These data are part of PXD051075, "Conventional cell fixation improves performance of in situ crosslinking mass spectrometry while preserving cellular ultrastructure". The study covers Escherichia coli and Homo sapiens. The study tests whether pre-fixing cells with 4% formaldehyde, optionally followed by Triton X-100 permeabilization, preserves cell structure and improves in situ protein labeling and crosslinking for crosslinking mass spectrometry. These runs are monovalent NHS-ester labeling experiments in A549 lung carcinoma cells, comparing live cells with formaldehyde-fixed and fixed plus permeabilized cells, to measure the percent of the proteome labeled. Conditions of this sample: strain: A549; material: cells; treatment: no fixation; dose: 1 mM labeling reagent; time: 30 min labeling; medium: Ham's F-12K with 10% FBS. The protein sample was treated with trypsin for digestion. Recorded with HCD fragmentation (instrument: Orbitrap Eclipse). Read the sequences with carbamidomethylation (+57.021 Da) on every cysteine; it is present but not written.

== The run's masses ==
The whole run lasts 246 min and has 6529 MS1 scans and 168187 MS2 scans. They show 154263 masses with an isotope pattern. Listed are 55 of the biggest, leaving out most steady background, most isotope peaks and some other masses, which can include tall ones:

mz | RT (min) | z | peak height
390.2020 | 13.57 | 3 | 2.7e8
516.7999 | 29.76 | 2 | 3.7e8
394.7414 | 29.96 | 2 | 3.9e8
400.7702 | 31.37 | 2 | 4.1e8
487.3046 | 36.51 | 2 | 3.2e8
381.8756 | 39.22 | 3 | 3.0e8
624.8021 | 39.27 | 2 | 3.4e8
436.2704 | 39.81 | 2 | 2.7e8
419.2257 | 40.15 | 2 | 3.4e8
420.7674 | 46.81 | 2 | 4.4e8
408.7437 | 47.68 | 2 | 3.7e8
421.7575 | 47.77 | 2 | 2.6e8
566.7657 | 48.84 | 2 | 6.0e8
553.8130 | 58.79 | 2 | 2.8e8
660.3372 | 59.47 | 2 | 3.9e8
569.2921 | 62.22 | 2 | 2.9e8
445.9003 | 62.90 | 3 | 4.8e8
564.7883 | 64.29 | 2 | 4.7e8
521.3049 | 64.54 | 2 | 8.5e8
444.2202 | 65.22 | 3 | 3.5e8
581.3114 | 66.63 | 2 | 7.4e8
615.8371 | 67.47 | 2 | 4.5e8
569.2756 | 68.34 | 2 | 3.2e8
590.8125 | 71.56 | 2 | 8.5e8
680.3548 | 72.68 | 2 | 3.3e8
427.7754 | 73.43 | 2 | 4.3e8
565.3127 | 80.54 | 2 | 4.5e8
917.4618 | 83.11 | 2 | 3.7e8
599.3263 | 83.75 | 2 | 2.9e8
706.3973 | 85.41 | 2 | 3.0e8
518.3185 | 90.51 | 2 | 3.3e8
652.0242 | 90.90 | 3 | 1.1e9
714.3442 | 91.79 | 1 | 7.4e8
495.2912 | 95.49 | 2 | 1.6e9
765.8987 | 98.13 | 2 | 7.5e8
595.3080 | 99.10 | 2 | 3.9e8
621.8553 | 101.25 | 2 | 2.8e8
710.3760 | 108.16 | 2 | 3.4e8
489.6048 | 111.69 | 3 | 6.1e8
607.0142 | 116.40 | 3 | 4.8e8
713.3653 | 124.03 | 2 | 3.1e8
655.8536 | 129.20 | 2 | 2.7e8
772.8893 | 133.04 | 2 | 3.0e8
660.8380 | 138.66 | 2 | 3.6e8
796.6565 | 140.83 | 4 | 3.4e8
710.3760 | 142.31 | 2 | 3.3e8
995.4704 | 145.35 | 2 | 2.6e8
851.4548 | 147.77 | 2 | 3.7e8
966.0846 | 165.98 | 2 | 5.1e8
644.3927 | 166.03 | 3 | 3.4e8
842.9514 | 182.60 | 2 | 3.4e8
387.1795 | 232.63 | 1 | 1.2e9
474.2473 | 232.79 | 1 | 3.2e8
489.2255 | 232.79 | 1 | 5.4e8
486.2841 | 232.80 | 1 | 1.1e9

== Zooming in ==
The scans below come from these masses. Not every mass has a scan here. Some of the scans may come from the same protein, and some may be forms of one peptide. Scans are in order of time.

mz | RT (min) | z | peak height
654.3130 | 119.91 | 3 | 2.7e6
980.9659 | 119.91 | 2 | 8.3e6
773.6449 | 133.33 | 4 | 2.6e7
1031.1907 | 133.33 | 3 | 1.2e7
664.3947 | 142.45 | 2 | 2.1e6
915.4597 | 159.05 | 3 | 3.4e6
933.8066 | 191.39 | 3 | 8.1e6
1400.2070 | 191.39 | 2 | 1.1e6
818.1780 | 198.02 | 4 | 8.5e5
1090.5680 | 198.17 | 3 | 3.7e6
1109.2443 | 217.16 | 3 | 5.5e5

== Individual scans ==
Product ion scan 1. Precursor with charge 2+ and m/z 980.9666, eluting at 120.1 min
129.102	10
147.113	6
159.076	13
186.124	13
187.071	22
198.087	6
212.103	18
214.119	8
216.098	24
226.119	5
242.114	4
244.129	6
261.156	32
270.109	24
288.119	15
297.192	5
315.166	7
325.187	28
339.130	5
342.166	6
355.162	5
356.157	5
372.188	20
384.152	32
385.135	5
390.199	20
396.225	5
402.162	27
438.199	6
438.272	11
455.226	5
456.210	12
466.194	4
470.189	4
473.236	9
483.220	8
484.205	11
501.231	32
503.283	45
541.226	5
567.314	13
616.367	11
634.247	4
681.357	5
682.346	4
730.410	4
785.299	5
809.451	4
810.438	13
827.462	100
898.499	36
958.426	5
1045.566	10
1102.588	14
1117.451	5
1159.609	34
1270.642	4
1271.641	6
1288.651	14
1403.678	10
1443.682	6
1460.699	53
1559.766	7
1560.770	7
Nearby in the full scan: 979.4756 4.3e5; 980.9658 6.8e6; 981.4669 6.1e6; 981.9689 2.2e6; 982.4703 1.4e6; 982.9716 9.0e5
Annotated peaks: [(147.113, "y1"), (261.156, "y2"), (390.199, "y3"), (503.283, "y4"), (616.367, "y5"), (730.410, "y6"), (827.462, "y7"), (898.499, "y8"), (1045.566, "y9"), (1102.588, "y10"), (1159.609, "y11"), (1288.651, "y12"), (1403.678, "y13"), (1460.699, "y14"), (1559.766, "y15"), (187.071, "b2"), (288.119, "b3"), (402.162, "b4"), (501.231, "b5"), (129.102, "y1-H2O"), (244.129, "y2-NH3"), (372.188, "y3-H2O"), (809.451, "y7-H2O"), (810.438, "y7-NH3"), (1270.642, "y12-H2O"), (1443.682, "y14-NH3"), (270.109, "b3-H2O"), (384.152, "b4-H2O"), (385.135, "b4-NH3"), (483.220, "b5-H2O"), (484.205, "b5-NH3"), (541.226, "b6-NH3"), (785.299, "b8-NH3"), (1117.451, "b12-NH3"), (159.076, "a2"), (473.236, "a5"), (186.124, "int NV-CO"), (198.087, "int TN-H2O"), (212.103, "int PN"), (214.119, "int NV"), (216.098, "int TN"), (315.166, "int TNV"), (325.187, "int PNI"), (396.225, "int APNI"), (438.272, "int PNIL"), (567.314, "int PNILE"), (681.357, "int PNILEN"), (1271.641, "y12-H2O+i"), (1560.770, "y15+i")]
What it could be:
1. DATNVGDEGGFAPNILENK [near certain, 99%]
Source protein: Alpha-enolase (ENO1, P06733)

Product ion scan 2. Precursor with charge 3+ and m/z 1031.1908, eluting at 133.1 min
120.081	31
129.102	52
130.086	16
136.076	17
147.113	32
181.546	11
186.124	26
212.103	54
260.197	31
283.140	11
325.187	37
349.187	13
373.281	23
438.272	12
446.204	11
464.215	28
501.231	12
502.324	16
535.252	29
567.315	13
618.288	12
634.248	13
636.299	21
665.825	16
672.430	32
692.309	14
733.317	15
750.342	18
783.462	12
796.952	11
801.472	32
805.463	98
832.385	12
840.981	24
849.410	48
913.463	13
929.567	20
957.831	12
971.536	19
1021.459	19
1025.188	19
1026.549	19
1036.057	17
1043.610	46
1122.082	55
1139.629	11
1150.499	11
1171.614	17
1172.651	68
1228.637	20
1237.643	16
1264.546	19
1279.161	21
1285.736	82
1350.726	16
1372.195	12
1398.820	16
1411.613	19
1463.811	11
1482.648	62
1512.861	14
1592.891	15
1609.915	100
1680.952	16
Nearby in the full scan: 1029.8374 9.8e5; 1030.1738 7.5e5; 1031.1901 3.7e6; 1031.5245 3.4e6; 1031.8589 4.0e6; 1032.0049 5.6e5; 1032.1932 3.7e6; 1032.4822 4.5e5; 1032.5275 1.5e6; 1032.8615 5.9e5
Annotated peaks: [(147.113, "y1"), (260.197, "y2"), (373.281, "y3"), (502.324, "y4"), (672.430, "y6"), (801.472, "y7"), (929.567, "y8"), (1043.610, "y9"), (1172.651, "y10"), (1285.736, "y11"), (1398.820, "y12"), (1512.861, "y13"), (1609.915, "y14"), (805.463, "y14^2"), (1680.952, "y15"), (840.981, "y15^2"), (971.536, "y18^2"), (1036.057, "y19^2"), (1122.082, "y21^2"), (1171.614, "y22^2"), (1228.637, "y23^2"), (1279.161, "y24^2"), (1372.195, "y26^2"), (957.831, "y27^3"), (349.187, "b3"), (464.215, "b4"), (535.252, "b5"), (636.299, "b6"), (750.342, "b7"), (849.410, "b8"), (1021.459, "b10"), (1150.499, "b11"), (1264.546, "b13"), (1411.613, "b14"), (1482.648, "b15"), (129.102, "y1-H2O"), (130.086, "y1-NH3"), (783.462, "y7-H2O"), (1592.891, "y14-NH3"), (796.952, "y14-NH3^2"), (446.204, "b4-H2O"), (618.288, "b6-H2O"), (733.317, "b7-NH3"), (832.385, "b8-NH3"), (1025.188, "precursor-H2O^3"), (186.124, "int GK"), (212.103, "int PN"), (283.140, "int APN"), (325.187, "int PNI"), (438.272, "int PNIL"), (501.231, "int ENKE"), (567.315, "int PNILE"), (120.081, "Imm-F"), (136.076, "Imm-Y")]
What it could be:
1. YGKDATNVGDEGGFAPNILENKEGLELLK [near certain, 99%]
Source protein: Alpha-enolase (ENO1, P06733)

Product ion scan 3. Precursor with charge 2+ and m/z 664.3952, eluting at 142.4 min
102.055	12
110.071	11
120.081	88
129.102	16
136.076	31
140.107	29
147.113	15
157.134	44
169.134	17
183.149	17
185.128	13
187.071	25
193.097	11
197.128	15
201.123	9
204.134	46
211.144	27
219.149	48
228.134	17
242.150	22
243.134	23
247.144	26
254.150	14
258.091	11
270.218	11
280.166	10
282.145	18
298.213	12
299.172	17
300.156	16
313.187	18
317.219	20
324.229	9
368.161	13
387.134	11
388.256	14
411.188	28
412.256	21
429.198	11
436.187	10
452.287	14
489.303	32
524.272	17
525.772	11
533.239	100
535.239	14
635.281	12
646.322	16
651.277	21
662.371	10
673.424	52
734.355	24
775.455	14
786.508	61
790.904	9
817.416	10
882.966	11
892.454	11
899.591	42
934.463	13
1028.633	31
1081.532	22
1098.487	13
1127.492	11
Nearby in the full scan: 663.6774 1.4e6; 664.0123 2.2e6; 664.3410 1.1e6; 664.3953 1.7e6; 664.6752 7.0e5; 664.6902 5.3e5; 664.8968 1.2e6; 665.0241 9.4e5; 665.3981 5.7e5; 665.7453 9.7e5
Annotated peaks: [(147.113, "y1"), (204.134, "y2"), (317.219, "y3"), (388.256, "y4"), (489.303, "y5"), (673.424, "y6"), (786.508, "y7"), (899.591, "y8"), (1028.633, "y9"), (187.071, "b2"), (300.156, "b3"), (429.198, "b4"), (129.102, "y1-H2O"), (282.145, "b3-H2O"), (411.188, "b4-H2O"), (524.272, "b5-H2O"), (102.055, "a1"), (242.150, "int AIG")]
What it could be:
1. EGLELLK(prop)TAIGK [very likely, 90%]
Source protein: Alpha-enolase (ENO1, P06733)

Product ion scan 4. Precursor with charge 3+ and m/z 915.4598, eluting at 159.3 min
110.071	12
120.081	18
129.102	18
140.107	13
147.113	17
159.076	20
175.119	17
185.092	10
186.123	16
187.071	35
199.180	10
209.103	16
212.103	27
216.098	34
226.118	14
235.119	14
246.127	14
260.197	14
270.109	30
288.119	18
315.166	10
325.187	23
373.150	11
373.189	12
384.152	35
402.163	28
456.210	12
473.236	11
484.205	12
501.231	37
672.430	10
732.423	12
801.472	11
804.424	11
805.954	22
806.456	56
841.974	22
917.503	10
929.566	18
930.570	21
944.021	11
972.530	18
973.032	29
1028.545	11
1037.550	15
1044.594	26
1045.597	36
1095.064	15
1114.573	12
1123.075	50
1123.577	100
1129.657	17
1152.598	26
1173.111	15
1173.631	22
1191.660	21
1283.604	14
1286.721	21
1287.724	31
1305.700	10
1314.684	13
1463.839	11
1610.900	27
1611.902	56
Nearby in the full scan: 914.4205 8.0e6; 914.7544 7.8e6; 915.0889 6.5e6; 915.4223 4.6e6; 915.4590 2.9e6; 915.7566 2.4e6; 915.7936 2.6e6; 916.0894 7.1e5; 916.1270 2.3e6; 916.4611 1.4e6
Compared with scan 2, the neutral mass is about 347.19 Da lighter. Recurring here: scan 2's y1, y2, y6, y7 and y8.
Annotated peaks: [(147.113, "y1"), (260.197, "y2"), (672.430, "y6"), (801.472, "y7"), (929.566, "y8"), (1044.594, "y9"), (1173.631, "y10"), (1286.721, "y11"), (1610.900, "y14"), (805.954, "y14^2"), (187.071, "b2"), (288.119, "b3"), (402.163, "b4"), (501.231, "b5"), (129.102, "y1-H2O"), (270.109, "b3-H2O"), (384.152, "b4-H2O"), (484.205, "b5-NH3"), (159.076, "a2"), (473.236, "a5"), (315.166, "int TNV"), (325.187, "int PNI"), (373.189, "int GFAP"), (120.081, "Imm-F"), (930.570, "y8+i"), (1287.724, "y11+i")]
What it could be:
1. DATNVGDEGGFAPNILEN(deam)KEGLELLK [near certain, 99%]
Source protein: Alpha-enolase (ENO1, P06733)

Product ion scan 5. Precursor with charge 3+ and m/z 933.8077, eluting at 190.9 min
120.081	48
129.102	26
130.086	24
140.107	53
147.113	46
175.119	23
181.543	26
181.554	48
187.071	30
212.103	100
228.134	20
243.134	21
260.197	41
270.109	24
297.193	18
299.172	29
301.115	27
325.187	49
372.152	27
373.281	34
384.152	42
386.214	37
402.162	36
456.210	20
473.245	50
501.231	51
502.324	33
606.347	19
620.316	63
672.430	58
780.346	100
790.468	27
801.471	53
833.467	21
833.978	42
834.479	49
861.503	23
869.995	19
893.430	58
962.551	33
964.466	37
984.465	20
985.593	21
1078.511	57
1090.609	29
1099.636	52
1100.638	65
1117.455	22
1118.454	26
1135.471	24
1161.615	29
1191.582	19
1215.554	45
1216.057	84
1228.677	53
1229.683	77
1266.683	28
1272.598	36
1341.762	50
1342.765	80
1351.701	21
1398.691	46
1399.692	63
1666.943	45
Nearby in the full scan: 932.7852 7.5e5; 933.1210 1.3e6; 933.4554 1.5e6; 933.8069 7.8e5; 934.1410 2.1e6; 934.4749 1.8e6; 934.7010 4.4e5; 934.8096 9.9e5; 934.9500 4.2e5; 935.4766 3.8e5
Against scan 4, this peptide measures about 55.04 Da heavier. Recurring here: that scan's b2, b4, b5, y1, y2, y6 and y7. Shifted by that mass, divided by the ion's charge: scan 4's y9 to 1099.636, y10 to 1228.677, y11 to 1341.762, y14^2 to 833.467.
Annotated peaks: [(147.113, "y1"), (260.197, "y2"), (373.281, "y3"), (502.324, "y4"), (672.430, "y6"), (801.471, "y7"), (985.593, "y8"), (1099.636, "y9"), (1228.677, "y10"), (1341.762, "y11"), (833.467, "y14^2"), (187.071, "b2"), (402.162, "b4"), (501.231, "b5"), (129.102, "y1-H2O"), (130.086, "y1-NH3"), (270.109, "b3-H2O"), (384.152, "b4-H2O"), (325.187, "int PNI"), (120.081, "Imm-F"), (1100.638, "y9+i"), (1229.683, "y10+i"), (1342.765, "y11+i")]
What it could be:
1. DATNVGDEGGFAPNILENK(prop)EGLELLK [very likely, 90%]
Source protein: Alpha-enolase (ENO1, P06733)

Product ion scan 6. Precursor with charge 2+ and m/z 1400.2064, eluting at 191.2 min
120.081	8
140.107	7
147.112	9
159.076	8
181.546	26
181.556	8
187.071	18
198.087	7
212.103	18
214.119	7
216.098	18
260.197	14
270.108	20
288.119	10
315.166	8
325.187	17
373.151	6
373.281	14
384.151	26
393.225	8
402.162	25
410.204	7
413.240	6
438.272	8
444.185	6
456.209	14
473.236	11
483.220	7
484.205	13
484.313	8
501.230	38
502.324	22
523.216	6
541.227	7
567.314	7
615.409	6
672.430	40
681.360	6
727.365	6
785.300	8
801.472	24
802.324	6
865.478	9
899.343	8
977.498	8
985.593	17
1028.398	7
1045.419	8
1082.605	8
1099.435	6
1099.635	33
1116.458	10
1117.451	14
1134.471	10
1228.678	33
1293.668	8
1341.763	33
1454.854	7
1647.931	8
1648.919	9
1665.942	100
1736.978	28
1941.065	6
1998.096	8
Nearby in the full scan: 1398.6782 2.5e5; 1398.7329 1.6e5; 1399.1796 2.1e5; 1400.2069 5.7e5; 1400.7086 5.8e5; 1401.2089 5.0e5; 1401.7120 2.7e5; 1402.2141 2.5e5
The same neutral mass as scan 5, at another charge and at about the same time. Shared peaks include that scan's y3, y4, y6, y7, y8, y9, y10 and y11.
Annotated peaks: [(147.112, "y1"), (260.197, "y2"), (373.281, "y3"), (502.324, "y4"), (615.409, "y5"), (672.430, "y6"), (801.472, "y7"), (985.593, "y8"), (1099.635, "y9"), (1228.678, "y10"), (1341.763, "y11"), (1454.854, "y12"), (1665.942, "y14"), (1736.978, "y15"), (1941.065, "y17"), (1998.096, "y18"), (187.071, "b2"), (288.119, "b3"), (402.162, "b4"), (501.230, "b5"), (802.324, "b8"), (1134.471, "b12"), (484.313, "y4-H2O"), (1082.605, "y9-NH3"), (1647.931, "y14-H2O"), (1648.919, "y14-NH3"), (270.108, "b3-H2O"), (384.151, "b4-H2O"), (483.220, "b5-H2O"), (484.205, "b5-NH3"), (541.227, "b6-NH3"), (785.300, "b8-NH3"), (899.343, "b10-NH3"), (1045.419, "b11-H2O"), (1116.458, "b12-H2O"), (1117.451, "b12-NH3"), (159.076, "a2"), (473.236, "a5"), (198.087, "int TN-H2O"), (212.103, "int PN"), (214.119, "int NV"), (216.098, "int TN"), (315.166, "int TNV"), (325.187, "int PNI"), (413.240, "int GLEL"), (438.272, "int PNIL"), (567.314, "int PNILE"), (681.360, "int PNILEN"), (120.081, "Imm-F")]
What it could be:
1. DATNVGDEGGFAPNILENK(prop)EGLELLK [very likely, 90%]
Source protein: Alpha-enolase (ENO1, P06733)

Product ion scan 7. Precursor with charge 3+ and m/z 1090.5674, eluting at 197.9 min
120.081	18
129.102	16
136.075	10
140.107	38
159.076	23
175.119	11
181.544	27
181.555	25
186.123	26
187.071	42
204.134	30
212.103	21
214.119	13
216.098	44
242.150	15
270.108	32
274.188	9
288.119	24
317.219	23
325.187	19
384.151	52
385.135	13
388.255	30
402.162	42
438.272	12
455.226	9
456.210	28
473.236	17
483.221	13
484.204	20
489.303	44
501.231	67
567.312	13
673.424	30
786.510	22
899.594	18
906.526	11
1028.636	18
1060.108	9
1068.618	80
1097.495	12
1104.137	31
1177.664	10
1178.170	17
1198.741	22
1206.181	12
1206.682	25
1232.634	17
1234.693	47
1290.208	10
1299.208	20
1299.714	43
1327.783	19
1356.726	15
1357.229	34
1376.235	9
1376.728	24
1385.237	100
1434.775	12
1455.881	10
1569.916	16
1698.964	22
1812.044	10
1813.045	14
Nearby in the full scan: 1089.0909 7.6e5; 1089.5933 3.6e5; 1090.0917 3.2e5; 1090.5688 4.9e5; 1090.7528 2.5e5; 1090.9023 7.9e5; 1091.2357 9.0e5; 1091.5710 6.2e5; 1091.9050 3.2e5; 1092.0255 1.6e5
Against scan 5, this peptide measures about 470.28 Da heavier. Shared peaks include scan 5's b2, b4 and b5. Shifted by that mass, divided by the ion's charge: scan 5's y8 to 1455.881 (y13 here), y9 to 1569.916 (y14 here), y10 to 1698.964 (y15 here), y11 to 1812.044 (y16 here), y14^2 to 1068.618 (y19^2 here).
Annotated peaks: [(204.134, "y2"), (317.219, "y3"), (388.255, "y4"), (489.303, "y5"), (673.424, "y6"), (786.510, "y7"), (899.594, "y8"), (1028.636, "y9"), (1198.741, "y11"), (1327.783, "y12"), (1455.881, "y13"), (1569.916, "y14"), (1698.964, "y15"), (1812.044, "y16"), (906.526, "y16^2"), (1068.618, "y19^2"), (1104.137, "y20^2"), (1177.664, "y21^2"), (1206.181, "y22^2"), (1234.693, "y23^2"), (1299.208, "y24^2"), (1356.726, "y25^2"), (1385.237, "y26^2"), (1434.775, "y27^2"), (187.071, "b2"), (288.119, "b3"), (402.162, "b4"), (501.231, "b5"), (129.102, "y1-H2O"), (186.123, "y2-H2O"), (1060.108, "y19-NH3^2"), (1290.208, "y24-H2O^2"), (1376.235, "y26-H2O^2"), (1376.728, "y26-NH3^2"), (270.108, "b3-H2O"), (384.151, "b4-H2O"), (385.135, "b4-NH3"), (483.221, "b5-H2O"), (484.204, "b5-NH3"), (159.076, "a2"), (473.236, "a5"), (212.103, "int PN"), (214.119, "int NV"), (216.098, "int TN"), (242.150, "int AIG"), (325.187, "int PNI"), (438.272, "int PNIL"), (567.312, "int PNILE"), (120.081, "Imm-F"), (1178.170, "y21^2+i"), (1206.682, "y22^2+i"), (1299.714, "y24^2+i"), (1357.229, "y25^2+i"), (1813.045, "y16+i")]
What it could be:
1. DATNVGDEGGFAPNILENKEGLELLK(prop)TAIGK [very likely, 90%]
Source protein: Alpha-enolase (ENO1, P06733)

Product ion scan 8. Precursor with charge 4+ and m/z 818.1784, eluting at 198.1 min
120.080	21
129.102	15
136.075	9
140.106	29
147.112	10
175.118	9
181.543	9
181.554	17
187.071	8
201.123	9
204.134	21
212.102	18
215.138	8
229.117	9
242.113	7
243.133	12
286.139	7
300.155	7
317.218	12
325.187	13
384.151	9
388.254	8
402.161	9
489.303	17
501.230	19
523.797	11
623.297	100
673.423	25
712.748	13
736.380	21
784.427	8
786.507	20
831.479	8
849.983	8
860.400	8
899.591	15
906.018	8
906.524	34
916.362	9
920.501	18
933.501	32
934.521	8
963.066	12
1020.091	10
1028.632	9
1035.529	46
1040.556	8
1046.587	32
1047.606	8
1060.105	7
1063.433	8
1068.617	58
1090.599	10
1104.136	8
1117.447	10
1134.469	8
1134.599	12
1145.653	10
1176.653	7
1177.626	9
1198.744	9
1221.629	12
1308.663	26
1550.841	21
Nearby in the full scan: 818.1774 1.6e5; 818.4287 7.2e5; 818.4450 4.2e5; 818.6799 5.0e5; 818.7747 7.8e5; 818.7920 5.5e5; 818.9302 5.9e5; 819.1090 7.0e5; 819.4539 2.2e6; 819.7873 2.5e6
Same neutral mass as scan 7, at another charge and at about the same time. The peaks in common include that scan's y6, y7, y8, y9, y11, y16^2, y19^2 and y20^2.
Annotated peaks: [(147.112, "y1"), (204.134, "y2"), (317.218, "y3"), (388.254, "y4"), (489.303, "y5"), (673.423, "y6"), (786.507, "y7"), (899.591, "y8"), (1028.632, "y9"), (1198.744, "y11"), (849.983, "y15^2"), (906.524, "y16^2"), (963.066, "y17^2"), (1020.091, "y18^2"), (1068.617, "y19^2"), (712.748, "y19^3"), (1104.136, "y20^2"), (187.071, "b2"), (402.161, "b4"), (501.230, "b5"), (916.362, "b10"), (1063.433, "b11"), (1134.469, "b12"), (129.102, "y1-H2O"), (1060.105, "y19-NH3^2"), (384.151, "b4-H2O"), (1117.447, "b12-NH3"), (300.155, "int EGL"), (325.187, "int PNI"), (120.080, "Imm-F")]
What it could be:
1. DATNVGDEGGFAPNILENKEGLELLK(prop)TAIGK [very likely, 90%]
Source protein: Alpha-enolase (ENO1, P06733)

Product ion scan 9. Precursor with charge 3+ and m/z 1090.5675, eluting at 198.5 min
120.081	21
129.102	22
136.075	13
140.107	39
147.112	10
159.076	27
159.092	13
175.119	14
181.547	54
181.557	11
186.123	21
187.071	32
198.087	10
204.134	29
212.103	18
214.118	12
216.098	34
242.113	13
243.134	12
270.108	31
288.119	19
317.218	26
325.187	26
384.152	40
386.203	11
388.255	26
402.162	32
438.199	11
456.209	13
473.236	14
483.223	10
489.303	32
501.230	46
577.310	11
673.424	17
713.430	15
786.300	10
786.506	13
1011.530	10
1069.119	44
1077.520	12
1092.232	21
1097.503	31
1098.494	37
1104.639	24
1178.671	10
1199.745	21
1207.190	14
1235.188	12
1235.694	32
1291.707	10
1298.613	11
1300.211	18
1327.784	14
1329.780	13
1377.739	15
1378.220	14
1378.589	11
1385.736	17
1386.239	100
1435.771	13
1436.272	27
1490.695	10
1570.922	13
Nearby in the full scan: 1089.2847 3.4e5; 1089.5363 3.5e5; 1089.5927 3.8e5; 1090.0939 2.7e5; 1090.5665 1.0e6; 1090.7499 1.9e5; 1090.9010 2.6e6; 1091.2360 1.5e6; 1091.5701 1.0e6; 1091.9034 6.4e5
Annotated peaks: [(147.112, "y1"), (204.134, "y2"), (317.218, "y3"), (388.255, "y4"), (489.303, "y5"), (673.424, "y6"), (786.506, "y7"), (1327.784, "y12"), (187.071, "b2"), (288.119, "b3"), (402.162, "b4"), (501.230, "b5"), (129.102, "y1-H2O"), (186.123, "y2-H2O"), (270.108, "b3-H2O"), (384.152, "b4-H2O"), (483.223, "b5-H2O"), (159.076, "a2"), (473.236, "a5"), (325.187, "int PNI"), (386.203, "int ATNV"), (120.081, "Imm-F")]
What it could be:
1. DATNVGDEGGFAPNILENKEGLELLK(prop)TAIGK [toss-up, 40%]
Source protein: Alpha-enolase (ENO1, P06733), if the peptide is right

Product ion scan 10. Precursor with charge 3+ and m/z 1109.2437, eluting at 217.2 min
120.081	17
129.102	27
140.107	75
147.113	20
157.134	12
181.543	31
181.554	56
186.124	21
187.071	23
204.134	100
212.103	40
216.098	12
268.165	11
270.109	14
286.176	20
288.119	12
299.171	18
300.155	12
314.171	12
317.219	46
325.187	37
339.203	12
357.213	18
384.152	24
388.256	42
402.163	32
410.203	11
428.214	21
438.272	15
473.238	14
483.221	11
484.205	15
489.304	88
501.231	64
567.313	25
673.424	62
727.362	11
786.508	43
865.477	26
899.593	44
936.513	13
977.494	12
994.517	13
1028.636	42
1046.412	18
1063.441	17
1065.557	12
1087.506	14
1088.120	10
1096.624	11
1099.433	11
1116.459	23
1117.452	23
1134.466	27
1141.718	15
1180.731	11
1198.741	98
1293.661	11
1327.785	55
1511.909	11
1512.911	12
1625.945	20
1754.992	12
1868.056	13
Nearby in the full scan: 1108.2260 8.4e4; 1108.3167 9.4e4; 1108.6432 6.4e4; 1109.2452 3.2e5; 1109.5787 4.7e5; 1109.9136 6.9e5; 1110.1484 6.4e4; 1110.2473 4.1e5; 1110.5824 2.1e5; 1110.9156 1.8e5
Compared with scan 8, this peptide measures about 56.02 Da heavier. Recurring here: scan 8's y3, y4, y5, y6, y7, y8, y9 and y11. Moved by the same mass, divided by the ion's charge: scan 8's y19^2 to 1096.624.
Annotated peaks: [(147.113, "y1"), (204.134, "y2"), (317.219, "y3"), (388.256, "y4"), (489.304, "y5"), (673.424, "y6"), (786.508, "y7"), (899.593, "y8"), (1028.636, "y9"), (1141.718, "y10"), (1198.741, "y11"), (1327.785, "y12"), (1511.909, "y13"), (1625.945, "y14"), (1754.992, "y15"), (1096.624, "y19^2"), (187.071, "b2"), (288.119, "b3"), (402.163, "b4"), (501.231, "b5"), (1063.441, "b11"), (1134.466, "b12"), (129.102, "y1-H2O"), (186.124, "y2-H2O"), (1180.731, "y11-H2O"), (1088.120, "y19-NH3^2"), (270.109, "b3-H2O"), (384.152, "b4-H2O"), (483.221, "b5-H2O"), (484.205, "b5-NH3"), (1046.412, "b11-NH3"), (1116.459, "b12-H2O"), (1117.452, "b12-NH3"), (473.238, "a5"), (212.103, "int PN"), (216.098, "int TN"), (268.165, "int K(prop)T-H2O"), (286.176, "int K(prop)T"), (299.171, "int NK(prop)"), (300.155, "int EGL"), (314.171, "int K(prop)E"), (325.187, "int PNI"), (339.203, "int K(prop)TA-H2O"), (357.213, "int K(prop)TA"), (410.203, "int ENK(prop)-H2O"), (428.214, "int ENK(prop)"), (438.272, "int PNIL"), (567.313, "int PNILE"), (120.081, "Imm-F"), (1512.911, "y13+i")]
What it could be:
1. DATNVGDEGGFAPNILENK(prop)EGLELLK(prop)TAIGK [very likely, 90%]
Source protein: Alpha-enolase (ENO1, P06733)

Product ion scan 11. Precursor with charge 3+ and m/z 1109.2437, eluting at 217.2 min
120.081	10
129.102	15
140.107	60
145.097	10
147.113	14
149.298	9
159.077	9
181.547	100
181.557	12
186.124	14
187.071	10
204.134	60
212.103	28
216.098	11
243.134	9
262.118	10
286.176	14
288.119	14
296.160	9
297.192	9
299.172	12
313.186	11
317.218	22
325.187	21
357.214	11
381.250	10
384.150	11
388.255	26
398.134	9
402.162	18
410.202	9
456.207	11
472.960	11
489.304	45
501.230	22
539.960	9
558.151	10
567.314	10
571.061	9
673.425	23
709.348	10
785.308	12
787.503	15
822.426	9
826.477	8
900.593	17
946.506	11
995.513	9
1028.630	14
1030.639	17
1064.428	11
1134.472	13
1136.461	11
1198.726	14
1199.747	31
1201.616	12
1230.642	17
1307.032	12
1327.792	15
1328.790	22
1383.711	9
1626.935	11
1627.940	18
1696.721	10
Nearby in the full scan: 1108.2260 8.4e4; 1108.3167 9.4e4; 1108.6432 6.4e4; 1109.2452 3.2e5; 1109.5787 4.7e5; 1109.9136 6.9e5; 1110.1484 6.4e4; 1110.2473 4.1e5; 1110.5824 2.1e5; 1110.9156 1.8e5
Annotated peaks: [(147.113, "y1"), (204.134, "y2"), (317.218, "y3"), (388.255, "y4"), (489.304, "y5"), (673.425, "y6"), (1028.630, "y9"), (1327.792, "y12"), (187.071, "b2"), (288.119, "b3"), (402.162, "b4"), (501.230, "b5"), (1134.472, "b12"), (129.102, "y1-H2O"), (186.124, "y2-H2O"), (384.150, "b4-H2O"), (159.077, "a2"), (262.118, "int GGF"), (286.176, "int TAI"), (325.187, "int PNI"), (357.214, "int K(prop)TA"), (567.314, "int PNILE"), (120.081, "Imm-F"), (1328.790, "y12+i")]
What it could be:
1. DATNVGDEGGFAPNILENK(prop)EGLELLK(prop)TAIGK [toss-up, 40%]
Source protein: Alpha-enolase (ENO1, P06733), if the peptide is right

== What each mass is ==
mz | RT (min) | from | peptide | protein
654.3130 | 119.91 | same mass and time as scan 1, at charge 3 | DATNVGDEGGFAPNILENK | ENO1
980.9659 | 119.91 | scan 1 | DATNVGDEGGFAPNILENK | ENO1
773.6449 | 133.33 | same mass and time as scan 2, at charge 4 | YGKDATNVGDEGGFAPNILENKEGLELLK | ENO1
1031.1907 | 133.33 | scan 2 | YGKDATNVGDEGGFAPNILENKEGLELLK | ENO1
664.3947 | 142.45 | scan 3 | EGLELLK(prop)TAIGK | ENO1
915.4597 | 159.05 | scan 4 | DATNVGDEGGFAPNILEN(deam)KEGLELLK | ENO1
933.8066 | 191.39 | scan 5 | DATNVGDEGGFAPNILENK(prop)EGLELLK | ENO1
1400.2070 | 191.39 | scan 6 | DATNVGDEGGFAPNILENK(prop)EGLELLK | ENO1
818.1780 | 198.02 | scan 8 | DATNVGDEGGFAPNILENKEGLELLK(prop)TAIGK | ENO1
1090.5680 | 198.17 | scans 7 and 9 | DATNVGDEGGFAPNILENKEGLELLK(prop)TAIGK | ENO1
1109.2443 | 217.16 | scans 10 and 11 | DATNVGDEGGFAPNILENK(prop)EGLELLK(prop)TAIGK | ENO1

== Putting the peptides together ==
- Scans 1, 2, 3, 4, 5, 6, 7, 8 and 10: 5 peptides of Alpha-enolase (ENO1, P06733). These scans cover residues 200-233 of its 434 residues. Scans 9 and 11 may belong here too.